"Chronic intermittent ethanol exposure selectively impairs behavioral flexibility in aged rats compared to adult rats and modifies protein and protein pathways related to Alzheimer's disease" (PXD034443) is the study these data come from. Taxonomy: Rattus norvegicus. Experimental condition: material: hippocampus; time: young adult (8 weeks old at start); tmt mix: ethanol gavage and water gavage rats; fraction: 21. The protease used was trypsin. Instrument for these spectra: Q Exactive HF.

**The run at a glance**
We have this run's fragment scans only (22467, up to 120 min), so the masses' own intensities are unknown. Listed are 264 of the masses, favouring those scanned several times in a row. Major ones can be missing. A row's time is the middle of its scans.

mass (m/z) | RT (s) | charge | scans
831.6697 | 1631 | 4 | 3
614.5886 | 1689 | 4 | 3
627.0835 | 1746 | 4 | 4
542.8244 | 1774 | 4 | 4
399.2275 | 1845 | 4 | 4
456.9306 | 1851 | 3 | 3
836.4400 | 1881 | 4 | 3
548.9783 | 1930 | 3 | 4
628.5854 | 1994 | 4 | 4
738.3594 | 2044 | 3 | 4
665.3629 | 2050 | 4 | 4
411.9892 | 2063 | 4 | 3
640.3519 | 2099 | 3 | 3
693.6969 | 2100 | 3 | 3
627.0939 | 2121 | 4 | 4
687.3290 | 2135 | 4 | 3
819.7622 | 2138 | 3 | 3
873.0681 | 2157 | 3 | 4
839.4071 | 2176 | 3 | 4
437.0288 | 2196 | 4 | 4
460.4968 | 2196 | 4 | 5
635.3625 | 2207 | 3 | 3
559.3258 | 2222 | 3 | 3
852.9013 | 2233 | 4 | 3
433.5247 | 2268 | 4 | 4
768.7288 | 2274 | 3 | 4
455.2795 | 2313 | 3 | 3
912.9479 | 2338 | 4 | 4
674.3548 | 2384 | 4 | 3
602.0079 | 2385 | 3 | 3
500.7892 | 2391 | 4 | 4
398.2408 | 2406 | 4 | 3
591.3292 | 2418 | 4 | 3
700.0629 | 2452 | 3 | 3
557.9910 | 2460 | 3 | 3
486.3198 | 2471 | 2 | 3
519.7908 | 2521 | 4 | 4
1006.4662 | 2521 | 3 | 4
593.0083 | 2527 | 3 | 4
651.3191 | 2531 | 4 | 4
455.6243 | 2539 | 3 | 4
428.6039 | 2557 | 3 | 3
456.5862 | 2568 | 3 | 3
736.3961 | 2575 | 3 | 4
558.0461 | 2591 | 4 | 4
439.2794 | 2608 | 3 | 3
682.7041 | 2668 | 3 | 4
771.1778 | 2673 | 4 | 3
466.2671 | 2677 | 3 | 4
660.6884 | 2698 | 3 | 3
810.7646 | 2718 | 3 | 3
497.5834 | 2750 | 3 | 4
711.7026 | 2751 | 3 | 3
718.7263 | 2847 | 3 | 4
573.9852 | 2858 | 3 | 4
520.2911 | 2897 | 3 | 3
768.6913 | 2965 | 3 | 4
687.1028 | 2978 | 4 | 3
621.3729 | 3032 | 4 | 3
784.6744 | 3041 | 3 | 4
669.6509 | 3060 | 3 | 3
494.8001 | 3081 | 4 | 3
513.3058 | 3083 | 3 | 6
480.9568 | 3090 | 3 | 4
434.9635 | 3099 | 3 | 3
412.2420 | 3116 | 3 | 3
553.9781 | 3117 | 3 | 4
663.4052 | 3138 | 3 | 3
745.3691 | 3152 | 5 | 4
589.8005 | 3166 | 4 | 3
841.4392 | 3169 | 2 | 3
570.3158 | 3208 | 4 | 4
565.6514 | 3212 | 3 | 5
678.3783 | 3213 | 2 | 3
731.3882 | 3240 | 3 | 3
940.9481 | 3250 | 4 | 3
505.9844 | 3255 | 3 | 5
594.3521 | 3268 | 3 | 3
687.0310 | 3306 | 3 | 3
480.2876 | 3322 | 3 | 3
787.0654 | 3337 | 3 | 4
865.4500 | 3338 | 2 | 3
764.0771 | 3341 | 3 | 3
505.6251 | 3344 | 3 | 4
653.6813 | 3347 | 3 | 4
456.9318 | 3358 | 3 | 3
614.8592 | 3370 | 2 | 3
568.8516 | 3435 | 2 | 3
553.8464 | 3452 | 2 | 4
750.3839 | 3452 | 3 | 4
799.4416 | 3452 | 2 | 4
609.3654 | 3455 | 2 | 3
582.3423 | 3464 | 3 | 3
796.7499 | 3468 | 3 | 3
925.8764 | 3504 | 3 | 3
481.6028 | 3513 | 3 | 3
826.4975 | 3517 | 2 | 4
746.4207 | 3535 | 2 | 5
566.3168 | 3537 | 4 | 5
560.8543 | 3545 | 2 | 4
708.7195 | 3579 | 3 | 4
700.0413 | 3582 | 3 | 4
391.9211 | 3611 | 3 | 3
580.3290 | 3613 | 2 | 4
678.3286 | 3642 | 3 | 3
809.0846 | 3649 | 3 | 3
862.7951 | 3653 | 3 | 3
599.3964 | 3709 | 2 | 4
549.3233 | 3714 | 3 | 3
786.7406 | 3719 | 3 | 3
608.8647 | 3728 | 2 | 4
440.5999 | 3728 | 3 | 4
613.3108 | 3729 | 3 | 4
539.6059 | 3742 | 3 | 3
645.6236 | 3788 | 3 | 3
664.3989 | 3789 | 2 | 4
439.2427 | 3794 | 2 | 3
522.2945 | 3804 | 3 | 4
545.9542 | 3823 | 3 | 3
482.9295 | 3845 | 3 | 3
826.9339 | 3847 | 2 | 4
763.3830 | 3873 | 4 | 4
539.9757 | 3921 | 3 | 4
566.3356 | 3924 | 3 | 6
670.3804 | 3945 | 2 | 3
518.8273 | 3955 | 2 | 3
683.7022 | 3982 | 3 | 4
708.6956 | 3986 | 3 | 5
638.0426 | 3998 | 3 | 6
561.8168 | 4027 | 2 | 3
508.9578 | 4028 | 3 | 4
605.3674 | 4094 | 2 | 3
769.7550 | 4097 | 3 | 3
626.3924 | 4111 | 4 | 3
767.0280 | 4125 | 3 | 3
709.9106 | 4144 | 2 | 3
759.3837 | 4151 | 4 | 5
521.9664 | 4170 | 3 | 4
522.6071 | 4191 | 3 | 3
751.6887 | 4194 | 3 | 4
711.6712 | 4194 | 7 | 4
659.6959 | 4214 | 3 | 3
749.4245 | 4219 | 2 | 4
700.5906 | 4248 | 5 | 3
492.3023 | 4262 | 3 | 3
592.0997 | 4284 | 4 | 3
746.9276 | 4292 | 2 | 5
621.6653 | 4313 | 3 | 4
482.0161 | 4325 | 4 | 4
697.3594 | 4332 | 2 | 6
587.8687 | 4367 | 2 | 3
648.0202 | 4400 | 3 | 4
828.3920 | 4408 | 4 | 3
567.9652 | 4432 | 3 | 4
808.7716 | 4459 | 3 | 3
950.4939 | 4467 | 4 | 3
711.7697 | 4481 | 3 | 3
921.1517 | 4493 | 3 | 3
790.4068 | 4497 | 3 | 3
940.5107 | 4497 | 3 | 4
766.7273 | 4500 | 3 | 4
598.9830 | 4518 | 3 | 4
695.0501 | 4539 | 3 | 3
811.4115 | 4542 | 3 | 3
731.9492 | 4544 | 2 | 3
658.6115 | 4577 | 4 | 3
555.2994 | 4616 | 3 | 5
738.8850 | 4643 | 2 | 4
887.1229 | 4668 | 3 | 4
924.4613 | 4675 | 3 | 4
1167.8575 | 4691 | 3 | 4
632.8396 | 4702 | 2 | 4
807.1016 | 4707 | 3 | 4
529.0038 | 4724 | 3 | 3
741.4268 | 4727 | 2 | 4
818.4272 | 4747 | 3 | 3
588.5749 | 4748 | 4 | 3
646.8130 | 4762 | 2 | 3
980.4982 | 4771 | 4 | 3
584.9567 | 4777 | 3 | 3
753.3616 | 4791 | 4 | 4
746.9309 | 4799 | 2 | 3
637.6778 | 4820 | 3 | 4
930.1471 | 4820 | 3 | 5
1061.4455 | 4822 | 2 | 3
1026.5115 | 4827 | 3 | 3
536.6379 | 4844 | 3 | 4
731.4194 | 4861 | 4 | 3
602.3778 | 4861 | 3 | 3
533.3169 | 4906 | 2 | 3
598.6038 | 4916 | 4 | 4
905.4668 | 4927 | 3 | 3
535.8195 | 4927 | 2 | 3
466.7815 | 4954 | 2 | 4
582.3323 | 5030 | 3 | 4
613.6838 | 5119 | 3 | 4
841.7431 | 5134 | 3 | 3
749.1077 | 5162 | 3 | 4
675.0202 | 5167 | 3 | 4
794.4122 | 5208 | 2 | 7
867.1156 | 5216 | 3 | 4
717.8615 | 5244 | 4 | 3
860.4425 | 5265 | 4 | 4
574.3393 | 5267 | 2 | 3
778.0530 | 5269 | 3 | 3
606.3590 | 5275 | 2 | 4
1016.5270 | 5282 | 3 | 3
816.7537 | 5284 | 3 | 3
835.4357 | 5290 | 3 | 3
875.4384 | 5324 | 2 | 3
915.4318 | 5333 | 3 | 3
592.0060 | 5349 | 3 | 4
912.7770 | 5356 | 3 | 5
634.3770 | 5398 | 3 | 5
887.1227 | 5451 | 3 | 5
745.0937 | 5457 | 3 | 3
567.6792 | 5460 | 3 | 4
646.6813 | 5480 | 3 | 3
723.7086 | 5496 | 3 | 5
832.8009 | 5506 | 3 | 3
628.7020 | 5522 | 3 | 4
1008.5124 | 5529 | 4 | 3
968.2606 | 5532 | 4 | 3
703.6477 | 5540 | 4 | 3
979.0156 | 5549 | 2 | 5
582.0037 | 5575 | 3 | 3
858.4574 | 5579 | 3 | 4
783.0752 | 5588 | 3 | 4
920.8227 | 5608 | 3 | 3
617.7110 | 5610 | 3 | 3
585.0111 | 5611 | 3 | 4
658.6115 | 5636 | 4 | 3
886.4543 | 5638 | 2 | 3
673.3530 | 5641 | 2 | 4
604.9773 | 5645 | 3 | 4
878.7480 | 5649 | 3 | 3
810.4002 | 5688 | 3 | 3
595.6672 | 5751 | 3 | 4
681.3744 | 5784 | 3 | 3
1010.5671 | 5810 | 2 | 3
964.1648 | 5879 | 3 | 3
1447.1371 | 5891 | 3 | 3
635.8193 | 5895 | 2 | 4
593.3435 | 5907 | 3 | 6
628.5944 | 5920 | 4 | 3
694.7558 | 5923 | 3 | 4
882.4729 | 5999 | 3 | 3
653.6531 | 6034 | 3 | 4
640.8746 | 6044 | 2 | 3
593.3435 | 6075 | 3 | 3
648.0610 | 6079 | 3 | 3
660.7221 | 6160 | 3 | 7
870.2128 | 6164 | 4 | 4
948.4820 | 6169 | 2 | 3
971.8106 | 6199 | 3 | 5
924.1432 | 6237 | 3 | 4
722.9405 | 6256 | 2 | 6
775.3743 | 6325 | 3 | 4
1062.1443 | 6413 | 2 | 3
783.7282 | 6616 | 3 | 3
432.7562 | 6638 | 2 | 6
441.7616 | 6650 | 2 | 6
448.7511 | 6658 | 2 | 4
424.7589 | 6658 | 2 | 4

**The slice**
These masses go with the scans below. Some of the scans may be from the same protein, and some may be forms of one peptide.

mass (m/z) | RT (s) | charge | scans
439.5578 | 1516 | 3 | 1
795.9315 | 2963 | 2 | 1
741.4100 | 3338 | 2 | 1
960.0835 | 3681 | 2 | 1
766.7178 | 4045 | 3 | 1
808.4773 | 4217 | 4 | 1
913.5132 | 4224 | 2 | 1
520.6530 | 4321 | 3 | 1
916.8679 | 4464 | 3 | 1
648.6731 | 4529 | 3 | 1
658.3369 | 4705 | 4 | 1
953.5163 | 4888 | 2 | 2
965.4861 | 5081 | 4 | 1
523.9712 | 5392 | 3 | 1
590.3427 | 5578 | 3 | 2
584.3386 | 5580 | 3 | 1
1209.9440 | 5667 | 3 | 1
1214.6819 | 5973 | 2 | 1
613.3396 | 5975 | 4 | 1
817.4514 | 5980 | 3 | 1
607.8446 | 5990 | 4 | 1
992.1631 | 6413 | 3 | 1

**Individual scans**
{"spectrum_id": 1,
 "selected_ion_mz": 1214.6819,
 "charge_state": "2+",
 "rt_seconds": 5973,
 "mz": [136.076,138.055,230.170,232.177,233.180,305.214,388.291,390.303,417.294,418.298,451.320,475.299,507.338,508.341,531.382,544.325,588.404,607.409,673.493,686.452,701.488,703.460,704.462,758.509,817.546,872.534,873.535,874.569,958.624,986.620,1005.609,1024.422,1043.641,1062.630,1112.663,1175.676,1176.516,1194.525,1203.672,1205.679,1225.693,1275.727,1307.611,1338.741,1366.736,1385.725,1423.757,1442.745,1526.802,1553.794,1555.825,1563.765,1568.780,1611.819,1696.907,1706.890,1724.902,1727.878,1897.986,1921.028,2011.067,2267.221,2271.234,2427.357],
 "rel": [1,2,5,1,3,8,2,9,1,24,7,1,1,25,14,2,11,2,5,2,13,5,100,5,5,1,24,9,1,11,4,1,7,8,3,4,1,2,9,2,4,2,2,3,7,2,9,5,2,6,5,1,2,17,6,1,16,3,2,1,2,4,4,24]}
Best candidate: [+304.2071]-ILGLGDLGC[+57.0215]YGMGIPVGK[+304.2071] (very strong, 99%)
From: Malic enzyme (Me3, A0A0G2K4C6)
Annotation: 136.076 imm Y | 305.214 whole tag | 390.303 a1 | 418.298 b1 | 451.320 y1 | 508.341 y2 | 531.382 b2 | 588.404 b3 | 607.409 y3 | 673.493 a4 | 686.452 y4-H2O | 701.488 b4 | 704.462 y4 | 758.509 b5 | 817.546 y5 | 873.535 b6 | 874.569 y6 | 958.624 a7 | 986.620 b7 | 1005.609 y7 | 1043.641 b8 | 1062.630 y8 | 1175.676 a9 | 1203.672 b9 | 1205.679 p-H2O^2 | 1225.693 y9 | 1338.741 a10 | 1366.736 b10 | 1385.725 y10 | 1423.757 b11 | 1442.745 y11 | 1555.825 y12 | 1611.819 b13 | 1696.907 a14 | 1706.890 b14-H2O | 1724.902 b14 | 1727.878 y14 | 1897.986 y16 | 1921.028 b16 | 2011.067 y17

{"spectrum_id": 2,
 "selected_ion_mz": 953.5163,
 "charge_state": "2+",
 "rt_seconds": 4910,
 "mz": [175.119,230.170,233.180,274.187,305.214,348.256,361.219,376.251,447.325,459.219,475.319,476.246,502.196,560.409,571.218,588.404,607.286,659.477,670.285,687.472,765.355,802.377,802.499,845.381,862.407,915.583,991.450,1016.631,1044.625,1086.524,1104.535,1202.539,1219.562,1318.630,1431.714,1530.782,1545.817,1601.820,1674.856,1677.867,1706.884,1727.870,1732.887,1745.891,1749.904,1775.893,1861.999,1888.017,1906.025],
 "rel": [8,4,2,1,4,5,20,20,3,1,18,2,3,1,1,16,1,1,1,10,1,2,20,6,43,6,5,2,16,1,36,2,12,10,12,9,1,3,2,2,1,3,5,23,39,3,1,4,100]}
Best candidate: [+304.2071]-AVLVDLEPGTMDSVR (very strong, 99%)
From: Tubulin beta-4B chain (Tubb4b, Q6P9T8)
Annotation: 175.119 y1 | 274.187 y2 | 305.214 whole tag | 348.256 a1 | 361.219 y3 | 376.251 b1 | 447.325 a2 | 459.219 y4-NH3 | 475.319 b2 | 476.246 y4 | 502.196 internal PGTMD | 560.409 a3 | 588.404 b3 | 607.286 y5 | 659.477 a4 | 687.472 b4 | 765.355 y7 | 802.499 b5 | 845.381 y8-NH3 | 862.407 y8 | 915.583 b6 | 991.450 y9 | 1016.631 a7 | 1044.625 b7 | 1086.524 y10-H2O | 1104.535 y10 | 1202.539 y11-NH3 | 1219.562 y11 | 1318.630 y12 | 1431.714 y13 | 1530.782 y14 | 1545.817 b12 | 1906.025 p

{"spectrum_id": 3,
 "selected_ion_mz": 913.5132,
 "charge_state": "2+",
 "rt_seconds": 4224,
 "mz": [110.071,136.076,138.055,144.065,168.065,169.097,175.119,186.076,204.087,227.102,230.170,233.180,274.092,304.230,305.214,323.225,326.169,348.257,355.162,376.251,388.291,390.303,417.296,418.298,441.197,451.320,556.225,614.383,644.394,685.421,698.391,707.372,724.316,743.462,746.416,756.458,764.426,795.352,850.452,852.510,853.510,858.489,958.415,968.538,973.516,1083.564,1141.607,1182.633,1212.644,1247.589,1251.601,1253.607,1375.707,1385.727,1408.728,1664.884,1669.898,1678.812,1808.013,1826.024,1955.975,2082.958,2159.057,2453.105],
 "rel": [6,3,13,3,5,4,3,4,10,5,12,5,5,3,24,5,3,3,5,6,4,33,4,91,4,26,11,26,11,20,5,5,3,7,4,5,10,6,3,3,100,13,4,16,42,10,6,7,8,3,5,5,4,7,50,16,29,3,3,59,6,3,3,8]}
Best candidate: [+304.2071]-LPEVDDPAAYK[+304.2071] (very strong, 99%)
From: Receptor-type tyrosine-protein phosphatase N2 (Ptprn2, Q63475)
Annotation: 136.076 imm Y | 169.097 internal PA | 227.102 internal PE | 305.214 whole tag | 326.169 internal PEV | 355.162 internal DPAA | 390.303 a1 | 418.298 b1 | 441.197 internal PEVD | 451.320 y1 | 556.225 internal PEVDD | 614.383 y2 | 644.394 b3 | 685.421 y3 | 743.462 b4 | 756.458 y4 | 853.510 y5 | 858.489 b5 | 968.538 y6 | 973.516 b6 | 1083.564 y7 | 1141.607 b8 | 1182.633 y8 | 1212.644 b9 | 1375.707 b10 | 1408.728 y10 | 1826.024 p

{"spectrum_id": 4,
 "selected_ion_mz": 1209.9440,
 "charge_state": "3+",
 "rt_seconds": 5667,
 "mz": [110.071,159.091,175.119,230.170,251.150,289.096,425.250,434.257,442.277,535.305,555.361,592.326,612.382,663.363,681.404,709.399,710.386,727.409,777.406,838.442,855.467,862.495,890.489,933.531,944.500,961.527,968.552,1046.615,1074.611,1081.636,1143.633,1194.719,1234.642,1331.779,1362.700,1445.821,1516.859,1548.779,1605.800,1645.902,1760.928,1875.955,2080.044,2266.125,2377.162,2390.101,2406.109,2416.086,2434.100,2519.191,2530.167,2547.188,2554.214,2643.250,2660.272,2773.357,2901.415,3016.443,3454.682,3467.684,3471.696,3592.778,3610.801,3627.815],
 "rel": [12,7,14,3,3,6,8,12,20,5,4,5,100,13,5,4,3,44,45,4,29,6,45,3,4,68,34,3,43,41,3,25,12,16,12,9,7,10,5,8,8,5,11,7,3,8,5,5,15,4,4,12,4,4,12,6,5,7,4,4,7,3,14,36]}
Best candidate: [+304.2071]-ETGANLAIC[+57.0215]QWGFDDEANHLLLQN[+0.9840]GLPAVR (very strong, 99%)
From: T-complex protein 1 subunit epsilon (Cct5, Q68FQ0)
Annotation: 110.071 imm H | 159.091 imm W | 175.119 y1 | 251.150 internal HL | 289.096 internal C[+57.0215]Q | 425.250 y4-NH3 | 434.257 b1 | 442.277 y4 | 535.305 b2 | 555.361 y5 | 592.326 b3 | 612.382 y6 | 663.363 b4 | 710.386 y7-NH3 | 727.409 y7 | 777.406 b5 | 838.442 y8-NH3 | 855.467 y8 | 862.495 a6 | 890.489 b6 | 933.531 a7 | 944.500 b7-NH3 | 961.527 b7 | 968.552 y9 | 1046.615 a8 | 1074.611 b8 | 1081.636 y10 | 1194.719 y11 | 1234.642 b9 | 1331.779 y12 | 1362.700 b10 | 1445.821 y13 | 1516.859 y14 | 1548.779 b11 | 1605.800 b12 | 1645.902 y15 | 1760.928 y16 | 1875.955 y17 | 2080.044 y19 | 2266.125 y20 | 2377.162 y21-NH3 | 2406.109 a19 | 2416.086 b19-H2O | 2434.100 b19 | 2519.191 a20 | 2530.167 b20-NH3 | 2547.188 b20 | 2554.214 y22 | 2643.250 b21-NH3 | 2660.272 b21 | 2773.357 b22 | 2901.415 b23 | 3016.443 b24 | 3627.815 p

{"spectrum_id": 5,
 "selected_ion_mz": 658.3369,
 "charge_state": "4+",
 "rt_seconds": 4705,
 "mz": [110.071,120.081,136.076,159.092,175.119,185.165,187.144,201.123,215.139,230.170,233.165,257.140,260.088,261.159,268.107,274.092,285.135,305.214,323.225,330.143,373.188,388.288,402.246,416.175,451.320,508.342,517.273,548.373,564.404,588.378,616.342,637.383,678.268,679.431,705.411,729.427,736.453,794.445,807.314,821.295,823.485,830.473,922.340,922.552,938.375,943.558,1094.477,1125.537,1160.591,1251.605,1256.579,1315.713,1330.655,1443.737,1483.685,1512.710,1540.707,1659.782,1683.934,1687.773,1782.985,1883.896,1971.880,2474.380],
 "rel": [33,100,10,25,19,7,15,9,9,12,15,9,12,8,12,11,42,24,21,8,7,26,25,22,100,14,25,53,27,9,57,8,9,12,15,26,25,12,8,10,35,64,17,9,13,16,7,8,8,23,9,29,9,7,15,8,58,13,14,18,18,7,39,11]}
Best candidate: FHMFDEDEK[+304.2071]GFITIVDVQR (very strong, 99%)
From: Glycerol-3-phosphate dehydrogenase, mitochondrial (Gpd2, P35571)
Annotation: 110.071 imm H | 120.081 imm F | 175.119 y1 | 187.144 internal IT-CO | 215.139 internal IT | 233.165 internal FI-CO | 257.140 a2 | 261.159 internal FI | 285.135 b2 | 305.214 whole tag | 402.246 y3 | 416.175 b3 | 517.273 y4 | 616.342 y5 | 678.268 b5 | 729.427 y6 | 807.314 b6 | 830.473 y7 | 922.340 b7 | 943.558 y8 | 1483.685 b9 | 1512.710 a10 | 1540.707 b10 | 1659.782 a11 | 1687.773 b11 | 1883.896 b13-H2O

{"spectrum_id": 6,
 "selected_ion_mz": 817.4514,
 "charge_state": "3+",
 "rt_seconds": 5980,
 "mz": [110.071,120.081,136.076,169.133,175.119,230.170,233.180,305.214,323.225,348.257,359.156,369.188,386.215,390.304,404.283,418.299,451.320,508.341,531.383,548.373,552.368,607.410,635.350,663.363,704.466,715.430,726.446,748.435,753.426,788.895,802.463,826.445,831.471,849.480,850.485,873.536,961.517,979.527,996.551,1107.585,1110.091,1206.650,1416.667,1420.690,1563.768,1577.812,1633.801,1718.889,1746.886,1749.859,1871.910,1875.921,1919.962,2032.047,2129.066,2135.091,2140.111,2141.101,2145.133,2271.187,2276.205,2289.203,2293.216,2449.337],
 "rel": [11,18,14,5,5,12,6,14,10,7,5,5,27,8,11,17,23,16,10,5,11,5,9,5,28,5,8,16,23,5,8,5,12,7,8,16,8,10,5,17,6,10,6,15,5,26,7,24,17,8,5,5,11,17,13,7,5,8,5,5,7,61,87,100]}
Best candidate: not identified

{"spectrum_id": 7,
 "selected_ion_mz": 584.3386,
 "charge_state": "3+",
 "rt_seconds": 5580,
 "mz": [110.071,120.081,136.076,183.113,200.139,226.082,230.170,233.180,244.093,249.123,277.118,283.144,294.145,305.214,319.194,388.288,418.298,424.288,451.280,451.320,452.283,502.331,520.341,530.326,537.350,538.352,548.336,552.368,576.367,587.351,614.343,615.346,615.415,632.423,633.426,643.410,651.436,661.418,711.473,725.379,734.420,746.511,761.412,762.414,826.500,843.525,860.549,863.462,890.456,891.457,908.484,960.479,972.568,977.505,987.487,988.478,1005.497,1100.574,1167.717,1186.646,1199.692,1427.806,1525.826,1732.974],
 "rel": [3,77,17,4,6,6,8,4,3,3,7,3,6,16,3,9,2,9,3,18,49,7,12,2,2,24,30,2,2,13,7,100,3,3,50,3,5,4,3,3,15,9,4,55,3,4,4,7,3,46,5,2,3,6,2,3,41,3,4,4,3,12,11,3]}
Best candidate: no peptide assigned

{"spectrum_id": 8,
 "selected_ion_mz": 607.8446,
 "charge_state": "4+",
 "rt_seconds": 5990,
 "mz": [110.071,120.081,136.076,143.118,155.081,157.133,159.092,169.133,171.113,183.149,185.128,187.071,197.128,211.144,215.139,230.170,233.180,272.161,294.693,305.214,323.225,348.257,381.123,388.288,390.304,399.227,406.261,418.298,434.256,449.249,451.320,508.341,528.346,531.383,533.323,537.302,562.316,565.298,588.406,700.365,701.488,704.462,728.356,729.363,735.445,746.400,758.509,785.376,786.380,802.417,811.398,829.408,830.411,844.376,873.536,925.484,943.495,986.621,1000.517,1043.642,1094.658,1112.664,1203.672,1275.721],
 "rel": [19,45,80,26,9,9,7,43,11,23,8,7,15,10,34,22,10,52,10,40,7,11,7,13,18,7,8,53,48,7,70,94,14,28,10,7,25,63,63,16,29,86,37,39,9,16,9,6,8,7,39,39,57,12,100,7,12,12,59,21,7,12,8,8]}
The same neutral mass as scan 1, in a different charge state and at about the same time. Recurring here: scan 1's b5, b6, b7, b8, b9, y1, y2 and y4.
Best candidate: [+304.2071]-ILGLGDLGC[+57.0215]YGMGIPVGK[+304.2071] (very strong, 99%)
From: Malic enzyme (Me3, A0A0G2K4C6)
Annotation: 136.076 imm Y | 305.214 whole tag | 381.123 internal GC[+57.0215]Y | 390.304 a1 | 399.227 internal LGDL | 418.298 b1 | 451.320 y1 | 508.341 y2 | 531.383 b2 | 588.406 b3 | 701.488 b4 | 704.462 y4 | 758.509 b5 | 873.536 b6 | 986.621 b7 | 1043.642 b8 | 1203.672 b9

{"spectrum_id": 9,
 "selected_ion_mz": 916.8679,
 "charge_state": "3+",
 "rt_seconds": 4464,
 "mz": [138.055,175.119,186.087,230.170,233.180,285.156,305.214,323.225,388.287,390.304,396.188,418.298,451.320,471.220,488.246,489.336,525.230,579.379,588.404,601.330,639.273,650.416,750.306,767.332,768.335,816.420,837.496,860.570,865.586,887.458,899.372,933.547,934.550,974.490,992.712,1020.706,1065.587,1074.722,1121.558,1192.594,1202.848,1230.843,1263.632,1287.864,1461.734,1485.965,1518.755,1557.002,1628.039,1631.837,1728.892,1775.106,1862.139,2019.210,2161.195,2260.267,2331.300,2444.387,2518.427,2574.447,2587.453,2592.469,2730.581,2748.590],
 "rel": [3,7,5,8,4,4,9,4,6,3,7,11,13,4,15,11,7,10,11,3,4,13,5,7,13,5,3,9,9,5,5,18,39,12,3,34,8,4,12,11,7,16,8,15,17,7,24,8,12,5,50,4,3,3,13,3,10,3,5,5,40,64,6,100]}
Best candidate: [+304.2071]-LAVK[+304.2071]PLGPTAAFSASQIPSER (very strong, 99%)
From: Phosphatidylinositol 4-phosphate 5-kinase type-1 gamma (Pip5k1c, Q5I6B8)
Annotation: 175.119 y1 | 305.214 whole tag | 390.304 a1 | 418.298 b1 | 471.220 y4-NH3 | 488.246 y4 | 489.336 b2 | 588.404 b3 | 601.330 y5 | 816.420 y7 | 887.458 y8 | 974.490 y9 | 992.712 a4 | 1020.706 b4 | 1121.558 y10 | 1192.594 y11 | 1202.848 a6 | 1230.843 b6 | 1263.632 y12 | 1287.864 b7 | 1461.734 y14 | 1485.965 b9 | 1518.755 y15 | 1557.002 b10 | 1628.039 b11 | 1631.837 y16 | 1728.892 y17 | 1775.106 b12 | 1862.139 b13 | 2161.195 y18 | 2260.267 y19 | 2331.300 y20 | 2748.590 p

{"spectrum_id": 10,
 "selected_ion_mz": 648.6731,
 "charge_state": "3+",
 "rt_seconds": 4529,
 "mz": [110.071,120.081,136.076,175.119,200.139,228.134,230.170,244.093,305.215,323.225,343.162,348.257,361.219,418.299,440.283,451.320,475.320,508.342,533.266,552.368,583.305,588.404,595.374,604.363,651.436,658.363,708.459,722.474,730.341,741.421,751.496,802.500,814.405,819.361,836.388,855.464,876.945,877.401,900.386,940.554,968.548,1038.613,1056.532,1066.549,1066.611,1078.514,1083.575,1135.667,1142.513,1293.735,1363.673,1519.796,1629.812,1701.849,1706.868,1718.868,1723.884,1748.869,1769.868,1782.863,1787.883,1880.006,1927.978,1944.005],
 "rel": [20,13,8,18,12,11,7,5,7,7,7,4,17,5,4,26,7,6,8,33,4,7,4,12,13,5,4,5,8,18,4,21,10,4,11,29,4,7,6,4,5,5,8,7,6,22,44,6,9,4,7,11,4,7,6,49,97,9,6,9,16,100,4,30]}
Best candidate: [+304.2071]-AVLVDLEPGTM[+15.9949]DSVR + a sodium ion in place of a proton (+21.982 Da) (site open) (very weak, 25%) / [+304.2071]-AVLVDLEP[+15.9949]GTMDSVR, carrying a sodium ion in place of a proton (+21.982 Da) at an undetermined site (very weak, 15%)
The site of the modification is ambiguous.
From: Tubulin beta-4B chain (Tubb4b, Q6P9T8), if the peptide is right
Annotation (top candidate): 175.119 y1 | 305.215 whole tag | 348.257 a1 | 361.219 y3 | 475.320 b2 | 588.404 b3 | 802.500 b5 | 836.388 y8-CH4SO | 900.386 y8 | 1078.514 y10-CH4SO | 1142.513 y10 | 1519.796 b12-CH4SO | 1944.005 p

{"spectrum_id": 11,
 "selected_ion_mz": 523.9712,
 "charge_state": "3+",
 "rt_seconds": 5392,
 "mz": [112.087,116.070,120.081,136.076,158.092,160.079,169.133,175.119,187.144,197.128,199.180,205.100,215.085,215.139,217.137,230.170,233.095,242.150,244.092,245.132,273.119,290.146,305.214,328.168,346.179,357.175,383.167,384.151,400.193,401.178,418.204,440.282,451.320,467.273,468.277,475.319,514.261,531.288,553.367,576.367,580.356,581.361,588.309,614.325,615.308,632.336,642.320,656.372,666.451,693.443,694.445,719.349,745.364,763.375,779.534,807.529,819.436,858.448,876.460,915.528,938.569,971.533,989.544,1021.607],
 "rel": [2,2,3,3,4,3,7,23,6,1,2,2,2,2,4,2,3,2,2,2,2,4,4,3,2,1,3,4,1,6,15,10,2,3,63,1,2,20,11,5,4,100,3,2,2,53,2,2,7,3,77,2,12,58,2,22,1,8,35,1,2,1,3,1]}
Best candidate: [+304.2071]-YIILMTLQDR (very strong, 99%)
From: Malic enzyme (Me3, A0A0G2K4C6)
Annotation: 112.087 imm R-NH3 | 136.076 imm Y | 158.092 y1-NH3 | 175.119 y1 | 187.144 internal TL-CO | 197.128 internal TL-H2O | 205.100 internal MT-CO | 215.085 internal MT-H2O | 215.139 internal TL | 217.137 internal LM-CO | 233.095 internal MT | 242.150 internal LQ | 244.092 internal QD | 245.132 internal LM | 273.119 y2-NH3 | 290.146 y2 | 305.214 whole tag | 328.168 internal LMT-H2O | 346.179 internal LMT | 357.175 internal LQD | 400.193 y3-H2O | 401.178 y3-NH3 | 418.204 y3 | 440.282 a1 | 468.277 b1 | 514.261 y4-NH3 | 531.288 y4 | 553.367 a2 | 581.361 b2 | 614.325 y5-H2O | 615.308 y5-NH3 | 632.336 y5 | 666.451 a3 | 694.445 b3 | 745.364 y6-H2O | 763.375 y6 | 779.534 a4 | 807.529 b4 | 858.448 y7-H2O | 876.460 y7 | 938.569 b5 | 971.533 y8-H2O | 989.544 y8 | 1021.607 b6-H2O

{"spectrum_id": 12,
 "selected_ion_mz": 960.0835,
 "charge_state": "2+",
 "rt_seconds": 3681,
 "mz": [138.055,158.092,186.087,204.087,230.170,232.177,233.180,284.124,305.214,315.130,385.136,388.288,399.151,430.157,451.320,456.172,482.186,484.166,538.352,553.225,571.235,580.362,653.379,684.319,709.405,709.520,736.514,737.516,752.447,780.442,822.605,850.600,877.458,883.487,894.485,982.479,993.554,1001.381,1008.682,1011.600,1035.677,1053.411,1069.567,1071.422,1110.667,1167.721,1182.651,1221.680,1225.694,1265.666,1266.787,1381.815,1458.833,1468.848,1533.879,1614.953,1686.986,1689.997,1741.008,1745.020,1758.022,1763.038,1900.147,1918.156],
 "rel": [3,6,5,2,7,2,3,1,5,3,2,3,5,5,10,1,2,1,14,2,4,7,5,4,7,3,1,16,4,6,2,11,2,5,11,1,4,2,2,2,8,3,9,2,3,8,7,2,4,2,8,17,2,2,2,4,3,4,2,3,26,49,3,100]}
Best candidate: [+304.2071]-K[+304.2071]IWMVDSK[+304.2071] (very strong, 99%)
From: Malic enzyme (Me3, A0A0G2K4C6)
Annotation: 305.214 whole tag | 451.320 y1 | 538.352 y2 | 653.379 y3 | 709.520 a1 | 737.516 b1 | 752.447 y4 | 822.605 a2 | 850.600 b2 | 883.487 y5 | 1008.682 a3 | 1069.567 y6 | 1167.721 b4 | 1182.651 y7 | 1266.787 b5 | 1381.815 b6 | 1468.848 b7

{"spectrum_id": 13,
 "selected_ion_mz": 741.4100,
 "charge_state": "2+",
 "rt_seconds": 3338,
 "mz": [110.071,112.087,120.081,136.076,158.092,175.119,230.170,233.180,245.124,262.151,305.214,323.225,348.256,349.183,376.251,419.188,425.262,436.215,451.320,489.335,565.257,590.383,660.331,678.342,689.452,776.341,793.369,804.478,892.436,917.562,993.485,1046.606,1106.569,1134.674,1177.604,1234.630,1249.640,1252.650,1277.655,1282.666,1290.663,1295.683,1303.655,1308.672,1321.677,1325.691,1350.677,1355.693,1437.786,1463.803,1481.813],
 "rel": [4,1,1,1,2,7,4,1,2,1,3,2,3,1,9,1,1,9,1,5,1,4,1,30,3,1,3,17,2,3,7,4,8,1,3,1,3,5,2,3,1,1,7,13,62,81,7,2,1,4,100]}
Best candidate: [+304.2071]-AITVDIESSSR (very strong, 99%)
From: Teneurin transmembrane protein 3 (Tenm3, A0ABK0M886)
Annotation: 112.087 imm R-NH3 | 158.092 y1-NH3 | 175.119 y1 | 245.124 y2-NH3 | 262.151 y2 | 305.214 whole tag | 348.256 a1 | 349.183 y3 | 376.251 b1 | 419.188 y4-NH3 | 436.215 y4 | 489.335 b2 | 565.257 y5 | 590.383 b3 | 660.331 y6-H2O | 678.342 y6 | 689.452 b4 | 776.341 y7-NH3 | 793.369 y7 | 804.478 b5 | 892.436 y8 | 917.562 b6 | 993.485 y9 | 1046.606 b7 | 1106.569 y10 | 1481.813 p

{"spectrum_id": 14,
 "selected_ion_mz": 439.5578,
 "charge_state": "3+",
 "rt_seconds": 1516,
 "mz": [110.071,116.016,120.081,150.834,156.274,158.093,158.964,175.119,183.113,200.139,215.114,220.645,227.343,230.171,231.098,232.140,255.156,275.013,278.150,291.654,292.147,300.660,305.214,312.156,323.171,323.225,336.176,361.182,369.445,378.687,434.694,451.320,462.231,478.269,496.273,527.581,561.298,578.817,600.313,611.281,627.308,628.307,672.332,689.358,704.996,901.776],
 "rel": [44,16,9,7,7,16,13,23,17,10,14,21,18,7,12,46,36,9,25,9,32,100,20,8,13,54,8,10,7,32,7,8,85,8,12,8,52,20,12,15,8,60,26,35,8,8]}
Best candidate: [+304.2071]-C[+57.0215]YQVTEGR (very strong, 99%)
From: Malic enzyme (Me3, A0A0G2K4C6)
Annotation: 158.093 y1-NH3 | 175.119 y1 | 215.114 y2-NH3 | 232.140 y2 | 305.214 whole tag | 336.176 y6-H2O^2 | 361.182 y3 | 462.231 y4 | 561.298 y5 | 600.313 a2 | 628.307 b2 | 672.332 y6-NH3 | 689.358 y6

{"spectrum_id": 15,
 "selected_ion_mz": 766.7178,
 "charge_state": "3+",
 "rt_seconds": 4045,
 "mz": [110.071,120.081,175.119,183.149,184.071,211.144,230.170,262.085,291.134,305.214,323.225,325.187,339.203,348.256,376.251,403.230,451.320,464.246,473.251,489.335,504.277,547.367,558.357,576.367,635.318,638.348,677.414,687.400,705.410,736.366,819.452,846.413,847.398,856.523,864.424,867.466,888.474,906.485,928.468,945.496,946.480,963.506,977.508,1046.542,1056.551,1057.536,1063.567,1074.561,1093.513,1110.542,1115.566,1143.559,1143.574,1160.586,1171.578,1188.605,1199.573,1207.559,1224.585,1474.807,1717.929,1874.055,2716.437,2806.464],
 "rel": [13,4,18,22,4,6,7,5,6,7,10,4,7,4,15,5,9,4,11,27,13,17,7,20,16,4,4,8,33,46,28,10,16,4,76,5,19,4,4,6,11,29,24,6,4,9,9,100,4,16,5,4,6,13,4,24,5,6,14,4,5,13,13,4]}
Best candidate: [+304.2071]-ALSENSGM[+15.9949]NPIQTMTEVR (very strong, 99%)
From: T-complex protein 1 subunit epsilon (Cct5, Q68FQ0)
Annotation: 175.119 y1 | 183.149 internal PI-CO | 211.144 internal PI | 262.085 internal M[+15.9949]N | 305.214 whole tag | 325.187 internal NPI | 339.203 internal PIQ | 348.256 a1 | 376.251 b1 | 403.230 y3 | 489.335 b2 | 504.277 y4 | 558.357 b3-H2O | 576.367 b3 | 635.318 y5 | 677.414 a4 | 687.400 b4-H2O | 705.410 b4 | 736.366 y6 | 819.452 b5 | 846.413 y7-H2O | 847.398 y7-NH3 | 864.424 y7 | 888.474 b6-H2O | 906.485 b6 | 945.496 b7-H2O | 946.480 b7-NH3 | 963.506 b7 | 977.508 y8 | 1046.542 b8-CH4SO | 1056.551 y9-H2O | 1057.536 y9-NH3 | 1074.561 y9 | 1093.513 b8-NH3 | 1110.542 b8 | 1160.586 b9-CH4SO | 1171.578 y10-NH3 | 1188.605 y10 | 1207.559 b9-NH3 | 1224.585 b9

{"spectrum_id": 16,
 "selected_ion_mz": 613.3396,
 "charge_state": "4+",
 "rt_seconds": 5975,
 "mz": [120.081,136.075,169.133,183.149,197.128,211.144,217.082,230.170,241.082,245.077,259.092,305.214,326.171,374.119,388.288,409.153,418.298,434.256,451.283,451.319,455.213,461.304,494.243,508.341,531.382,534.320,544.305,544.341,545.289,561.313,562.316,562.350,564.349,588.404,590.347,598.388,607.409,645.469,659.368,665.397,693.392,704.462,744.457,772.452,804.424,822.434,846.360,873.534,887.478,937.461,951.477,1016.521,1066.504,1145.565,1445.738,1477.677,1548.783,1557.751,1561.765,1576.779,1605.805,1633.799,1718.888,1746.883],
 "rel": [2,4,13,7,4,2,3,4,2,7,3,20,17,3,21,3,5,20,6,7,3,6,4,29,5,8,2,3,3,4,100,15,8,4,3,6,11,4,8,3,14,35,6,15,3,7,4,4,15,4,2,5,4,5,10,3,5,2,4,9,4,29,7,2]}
Relative to scan 8, this peptide measures about 21.98 Da heavier. Shared peaks include that scan's b1, b2, b3, y1, y2 and y4.
Best candidate: [+304.2071]-ILGLGDLGC[+57.0215]YGMGIPVGK[+304.2071], carrying a sodium ion in place of a proton (+21.982 Da) at an undetermined site (strong, 90%)
From: Malic enzyme (Me3, A0A0G2K4C6)
Annotation: 136.075 imm Y | 305.214 whole tag | 409.153 internal YGMG | 418.298 b1 | 451.319 y1 | 508.341 y2 | 531.382 b2 | 588.404 b3 | 607.409 y3 | 704.462 y4 | 951.477 y16-H2O^2 | 1445.738 b11 | 1548.783 a12 | 1576.779 b12 | 1605.805 a13 | 1633.799 b13 | 1718.888 a14 | 1746.883 b14

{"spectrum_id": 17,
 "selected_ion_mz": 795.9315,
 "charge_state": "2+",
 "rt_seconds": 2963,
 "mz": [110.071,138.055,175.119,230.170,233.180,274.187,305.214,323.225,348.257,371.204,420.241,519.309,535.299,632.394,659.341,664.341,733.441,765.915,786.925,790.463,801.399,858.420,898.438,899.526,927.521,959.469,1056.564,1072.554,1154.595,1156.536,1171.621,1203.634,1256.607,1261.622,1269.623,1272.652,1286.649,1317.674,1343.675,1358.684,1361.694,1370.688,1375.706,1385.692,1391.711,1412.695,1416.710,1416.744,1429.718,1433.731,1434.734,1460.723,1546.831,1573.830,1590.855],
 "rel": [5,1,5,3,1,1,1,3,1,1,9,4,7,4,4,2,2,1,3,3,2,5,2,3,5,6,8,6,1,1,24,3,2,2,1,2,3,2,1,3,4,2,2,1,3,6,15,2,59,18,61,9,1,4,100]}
Best candidate: [+304.2071]-DVLTGHEFNVR (very strong, 99%)
From: Glycerol-3-phosphate dehydrogenase, mitochondrial (Gpd2, P35571)
Annotation: 110.071 imm H | 175.119 y1 | 274.187 y2 | 305.214 whole tag | 371.204 y3-NH3 | 420.241 b1 | 519.309 b2 | 535.299 y4 | 632.394 b3 | 659.341 b9^2 | 664.341 y5 | 733.441 b4 | 786.925 p-H2O^2 | 790.463 b5 | 801.399 y6 | 858.420 y7 | 899.526 a6 | 927.521 b6 | 959.469 y8 | 1056.564 b7 | 1072.554 y9 | 1154.595 y10-NH3 | 1171.621 y10 | 1203.634 b8 | 1317.674 b9 | 1416.744 b10 | 1590.855 p

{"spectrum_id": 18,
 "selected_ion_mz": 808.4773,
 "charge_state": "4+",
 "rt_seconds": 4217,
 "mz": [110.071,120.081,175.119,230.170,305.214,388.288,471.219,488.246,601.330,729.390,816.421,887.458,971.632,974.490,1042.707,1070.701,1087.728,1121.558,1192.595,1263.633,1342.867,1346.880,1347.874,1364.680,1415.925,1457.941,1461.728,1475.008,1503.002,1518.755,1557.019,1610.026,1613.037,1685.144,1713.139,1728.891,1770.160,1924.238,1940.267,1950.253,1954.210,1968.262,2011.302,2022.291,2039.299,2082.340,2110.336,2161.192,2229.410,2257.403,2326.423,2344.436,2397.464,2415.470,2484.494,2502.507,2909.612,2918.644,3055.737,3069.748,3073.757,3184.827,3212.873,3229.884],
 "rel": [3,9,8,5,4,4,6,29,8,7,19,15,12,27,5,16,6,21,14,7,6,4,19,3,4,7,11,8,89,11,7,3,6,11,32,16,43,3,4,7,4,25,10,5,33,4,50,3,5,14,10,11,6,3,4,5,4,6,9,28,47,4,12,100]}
Against scan 9, this peptide measures about 482.30 Da heavier. Recurring here: scan 9's y9, y10, y11, y12, y14, y15, y17 and y18. Shifted by that mass: that scan's b2 to 971.632 (b7 here), b3 to 1070.701 (b8 here), b4 to 1503.002 (b9 here), b6 to 1713.139 (b11 here), b7 to 1770.160 (b12 here).
Best candidate: [+304.2071]-GR[+28.0313]GALLAVK[+304.2071]PLGPTAAFSASQIPSER (moderate, 80%)
From: Phosphatidylinositol 4-phosphate 5-kinase type-1 gamma (Pip5k1c, Q5I6B8), if the peptide is right
Annotation: 120.081 imm F | 175.119 y1 | 305.214 whole tag | 471.219 y4-NH3 | 488.246 y4 | 601.330 y5 | 729.390 y6 | 816.421 y7 | 887.458 y8 | 971.632 b7 | 974.490 y9 | 1042.707 a8 | 1070.701 b8 | 1121.558 y10 | 1192.595 y11 | 1263.633 y12 | 1364.680 y13 | 1461.728 y14 | 1475.008 a9 | 1503.002 b9 | 1518.755 y15 | 1685.144 a11 | 1713.139 b11 | 1728.891 y17 | 1770.160 b12 | 1940.267 a14 | 1950.253 b14-H2O | 1968.262 b14 | 2011.302 a15 | 2039.299 b15 | 2082.340 a16 | 2110.336 b16 | 2161.192 y18 | 2229.410 a17 | 2257.403 b17 | 2326.423 b18-H2O | 2344.436 b18 | 2397.464 b19-H2O | 2415.470 b19 | 2484.494 b20-H2O | 2502.507 b20

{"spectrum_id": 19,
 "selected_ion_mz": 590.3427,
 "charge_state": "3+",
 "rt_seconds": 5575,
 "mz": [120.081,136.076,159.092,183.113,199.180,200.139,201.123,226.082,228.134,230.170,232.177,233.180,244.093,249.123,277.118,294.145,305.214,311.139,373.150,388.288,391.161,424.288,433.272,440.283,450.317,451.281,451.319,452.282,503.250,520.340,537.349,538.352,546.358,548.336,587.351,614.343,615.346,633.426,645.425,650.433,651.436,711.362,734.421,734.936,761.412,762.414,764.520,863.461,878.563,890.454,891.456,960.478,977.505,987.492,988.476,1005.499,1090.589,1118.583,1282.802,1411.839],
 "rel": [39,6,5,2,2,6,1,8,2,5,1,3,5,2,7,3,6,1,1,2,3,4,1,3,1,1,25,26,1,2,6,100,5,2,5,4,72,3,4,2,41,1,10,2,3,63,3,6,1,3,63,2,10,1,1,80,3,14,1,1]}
Best candidate: [+304.2071]-FYFENLLSK[+304.2071] (very strong, 99%)
From: Calcium/calmodulin-dependent protein kinase type II subunit gamma (Camk2g, P11730)
Annotation: 120.081 imm F | 136.076 imm Y | 183.113 internal LS-H2O | 200.139 internal NL-CO | 201.123 internal LS | 226.082 internal EN-H2O | 228.134 internal NL | 244.093 internal EN | 249.123 internal FE-CO | 277.118 internal FE | 305.214 whole tag | 311.139 internal YF | 373.150 internal FEN-H2O | 391.161 internal FEN | 424.288 a1 | 451.319 y1 | 452.282 b1 | 520.340 y2-H2O | 538.352 y2 | 587.351 a2 | 615.346 b2 | 633.426 y3-H2O | 651.436 y3 | 734.421 a3 | 762.414 b3 | 764.520 y4 | 863.461 a4 | 878.563 y5 | 891.456 b4 | 977.505 a5 | 987.492 b5-H2O | 988.476 b5-NH3 | 1005.499 b5 | 1090.589 a6 | 1118.583 b6

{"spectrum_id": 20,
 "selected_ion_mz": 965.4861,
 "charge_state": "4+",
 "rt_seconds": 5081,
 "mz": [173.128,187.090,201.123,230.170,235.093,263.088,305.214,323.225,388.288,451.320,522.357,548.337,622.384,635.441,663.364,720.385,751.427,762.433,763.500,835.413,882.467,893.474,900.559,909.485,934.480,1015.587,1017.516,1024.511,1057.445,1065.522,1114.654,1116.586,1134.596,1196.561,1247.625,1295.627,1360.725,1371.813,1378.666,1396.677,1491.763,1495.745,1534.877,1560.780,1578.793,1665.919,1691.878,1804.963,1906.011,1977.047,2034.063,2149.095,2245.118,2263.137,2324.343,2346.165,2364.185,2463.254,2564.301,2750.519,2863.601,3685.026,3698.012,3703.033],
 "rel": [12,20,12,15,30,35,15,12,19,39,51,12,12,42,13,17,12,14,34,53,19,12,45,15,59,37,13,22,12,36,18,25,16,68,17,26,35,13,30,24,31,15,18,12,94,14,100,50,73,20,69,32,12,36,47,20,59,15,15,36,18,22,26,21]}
Best candidate: MMVDK[+304.2071]DGDVTVTNDGATILSMMDVDHQIAK[+304.2071] (very strong, 99%)
From: T-complex protein 1 subunit epsilon (Cct5, Q68FQ0)
Annotation: 173.128 internal VT-CO | 201.123 internal VT | 235.093 a2 | 263.088 b2 | 305.214 whole tag | 451.320 y1 | 522.357 y2 | 548.337 internal DK[+304.2071] | 635.441 y3 | 663.364 internal DK[+304.2071]D | 720.385 internal DK[+304.2071]DG | 762.433 internal VDK[+304.2071]D | 763.500 y4 | 900.559 y5 | 909.485 b5 | 1015.587 y6 | 1024.511 b6 | 1114.654 y7 | 1196.561 b8 | 1295.627 b9 | 1360.725 y9 | 1378.666 b10-H2O | 1396.677 b10 | 1491.763 y10 | 1495.745 b11 | 1560.780 y11-H2O | 1578.793 y11 | 1691.878 y12 | 1804.963 y13 | 1906.011 y14 | 1977.047 y15 | 2034.063 y16 | 2149.095 y17 | 2245.118 y18-H2O | 2263.137 y18 | 2346.165 y19-H2O | 2364.185 y19 | 2463.254 y20 | 2564.301 y21

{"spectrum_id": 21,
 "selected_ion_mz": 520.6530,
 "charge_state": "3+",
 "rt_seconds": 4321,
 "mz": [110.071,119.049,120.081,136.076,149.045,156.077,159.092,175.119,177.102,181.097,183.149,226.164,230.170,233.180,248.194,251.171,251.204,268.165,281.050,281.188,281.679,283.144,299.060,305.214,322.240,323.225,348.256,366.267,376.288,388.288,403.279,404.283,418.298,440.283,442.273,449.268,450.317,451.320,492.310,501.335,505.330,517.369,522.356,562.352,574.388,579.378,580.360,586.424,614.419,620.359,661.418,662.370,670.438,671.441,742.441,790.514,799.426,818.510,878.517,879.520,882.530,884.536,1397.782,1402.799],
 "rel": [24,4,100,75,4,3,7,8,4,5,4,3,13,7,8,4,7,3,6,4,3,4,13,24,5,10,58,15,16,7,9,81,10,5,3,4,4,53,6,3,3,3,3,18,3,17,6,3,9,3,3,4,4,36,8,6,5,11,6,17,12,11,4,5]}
Best candidate: [+304.2071]-VPIGFYQK[+304.2071] (very strong, 99%)
From: Phosphorylase b kinase regulatory subunit alpha, skeletal muscle isoform (Phka1, Q64649)
Annotation: 120.081 imm F | 136.076 imm Y | 226.164 y1^2 | 268.165 internal PIG | 281.679 y2-NH3^2 | 305.214 whole tag | 376.288 a1 | 404.283 b1 | 451.320 y1 | 501.335 b2 | 562.352 y2-NH3 | 579.378 y2 | 586.424 a3 | 614.419 b3 | 671.441 b4 | 742.441 y3 | 790.514 a5 | 818.510 b5

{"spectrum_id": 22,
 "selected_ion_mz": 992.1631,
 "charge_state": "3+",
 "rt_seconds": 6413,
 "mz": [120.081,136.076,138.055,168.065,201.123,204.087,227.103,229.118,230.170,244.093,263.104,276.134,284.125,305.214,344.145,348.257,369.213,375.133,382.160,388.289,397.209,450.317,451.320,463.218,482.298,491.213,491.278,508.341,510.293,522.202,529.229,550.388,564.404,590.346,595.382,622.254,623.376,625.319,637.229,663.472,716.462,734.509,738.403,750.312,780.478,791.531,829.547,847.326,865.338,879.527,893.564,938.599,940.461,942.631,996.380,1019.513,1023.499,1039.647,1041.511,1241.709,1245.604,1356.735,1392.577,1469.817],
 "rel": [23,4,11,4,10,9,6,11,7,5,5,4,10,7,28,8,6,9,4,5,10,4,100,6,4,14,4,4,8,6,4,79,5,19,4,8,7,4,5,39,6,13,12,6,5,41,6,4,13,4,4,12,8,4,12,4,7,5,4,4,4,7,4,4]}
Best candidate: DLDFMQDMPEGLLLDSDTFGALVK[+304.2071] (very strong, 99%)
From: Phosphatidylinositol 4-phosphate 5-kinase type-1 gamma (Pip5k1c, Q5I6B8)
Annotation: 120.081 imm F | 201.123 a2 | 227.103 internal PE | 229.118 b2 | 244.093 internal QD | 263.104 internal DF | 276.134 internal FGA | 284.125 internal PEG | 305.214 whole tag | 344.145 b3 | 375.133 internal MQD | 397.209 internal PEGL | 451.320 y1 | 463.218 a4 | 491.213 b4 | 510.293 internal PEGLL | 522.202 internal DFMQ | 550.388 y2 | 622.254 b5 | 623.376 internal PEGLLL | 663.472 y3 | 734.509 y4 | 750.312 b6 | 791.531 y5 | 847.326 b7-H2O | 865.338 b7 | 938.599 y6 | 996.380 b8 | 1039.647 y7 | 1241.709 y9 | 1356.735 y10 | 1392.577 b12 | 1469.817 y11

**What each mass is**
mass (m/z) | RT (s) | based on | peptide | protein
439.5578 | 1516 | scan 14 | [+304.2071]-C[+57.0215]YQVTEGR | Me3
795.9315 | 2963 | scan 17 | [+304.2071]-DVLTGHEFNVR | Gpd2
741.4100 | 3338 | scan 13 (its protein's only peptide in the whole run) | [+304.2071]-AITVDIESSSR | Tenm3 (rests on one peptide)
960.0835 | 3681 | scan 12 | [+304.2071]-K[+304.2071]IWMVDSK[+304.2071] | Me3
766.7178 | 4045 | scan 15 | [+304.2071]-ALSENSGM[+15.9949]NPIQTMTEVR | Cct5
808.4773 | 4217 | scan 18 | [+304.2071]-GR[+28.0313]GALLAVK[+304.2071]PLGPTAAFSASQIPSER (uncertain) | Pip5k1c, if the peptide is right
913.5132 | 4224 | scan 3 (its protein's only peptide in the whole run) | [+304.2071]-LPEVDDPAAYK[+304.2071] | Ptprn2 (rests on one peptide)
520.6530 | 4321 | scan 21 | [+304.2071]-VPIGFYQK[+304.2071] | Phka1
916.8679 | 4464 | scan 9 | [+304.2071]-LAVK[+304.2071]PLGPTAAFSASQIPSER | Pip5k1c
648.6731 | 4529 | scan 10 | [+304.2071]-AVLVDLEPGTM[+15.9949]DSVR + a sodium ion in place of a proton (+21.982 Da) (site open) (only a guess) | Tubb4b, if the peptide is right
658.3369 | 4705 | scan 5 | FHMFDEDEK[+304.2071]GFITIVDVQR | Gpd2
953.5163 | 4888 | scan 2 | [+304.2071]-AVLVDLEPGTMDSVR | Tubb4b
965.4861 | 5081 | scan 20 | MMVDK[+304.2071]DGDVTVTNDGATILSMMDVDHQIAK[+304.2071] | Cct5
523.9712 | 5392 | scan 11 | [+304.2071]-YIILMTLQDR | Me3
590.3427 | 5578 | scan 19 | [+304.2071]-FYFENLLSK[+304.2071] | Camk2g
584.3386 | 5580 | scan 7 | not assigned | -
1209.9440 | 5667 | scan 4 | [+304.2071]-ETGANLAIC[+57.0215]QWGFDDEANHLLLQN[+0.9840]GLPAVR | Cct5
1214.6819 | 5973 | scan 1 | [+304.2071]-ILGLGDLGC[+57.0215]YGMGIPVGK[+304.2071] | Me3
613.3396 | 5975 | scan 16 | [+304.2071]-ILGLGDLGC[+57.0215]YGMGIPVGK[+304.2071], carrying a sodium ion in place of a proton (+21.982 Da) at an undetermined site | Me3
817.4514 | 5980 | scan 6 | not assigned | -
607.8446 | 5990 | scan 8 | [+304.2071]-ILGLGDLGC[+57.0215]YGMGIPVGK[+304.2071] | Me3
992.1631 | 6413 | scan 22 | DLDFMQDMPEGLLLDSDTFGALVK[+304.2071] | Pip5k1c

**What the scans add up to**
- Scans 1, 8, 11, 12, 14 and 16: 4 peptides of Malic enzyme (Me3, A0A0G2K4C6). These scans cover residues 107-116, 245-262, 419-426 and 509-516 of its 658 residues.
- Scans 4, 15 and 20: 3 peptides of T-complex protein 1 subunit epsilon (Cct5, Q68FQ0). These scans cover residues 60-89, 294-323 and 461-478 of its 541 residues.
- Scans 5 and 17: 2 peptides of Glycerol-3-phosphate dehydrogenase, mitochondrial (Gpd2, P35571). These scans cover residues 272-282 and 632-650 of its 727 residues.
- Scans 9 and 22: 2 peptides of Phosphatidylinositol 4-phosphate 5-kinase type-1 gamma (Pip5k1c, Q5I6B8). These scans cover residues 277-300 and 463-483 of its 688 residues. Scan 18 may belong here too.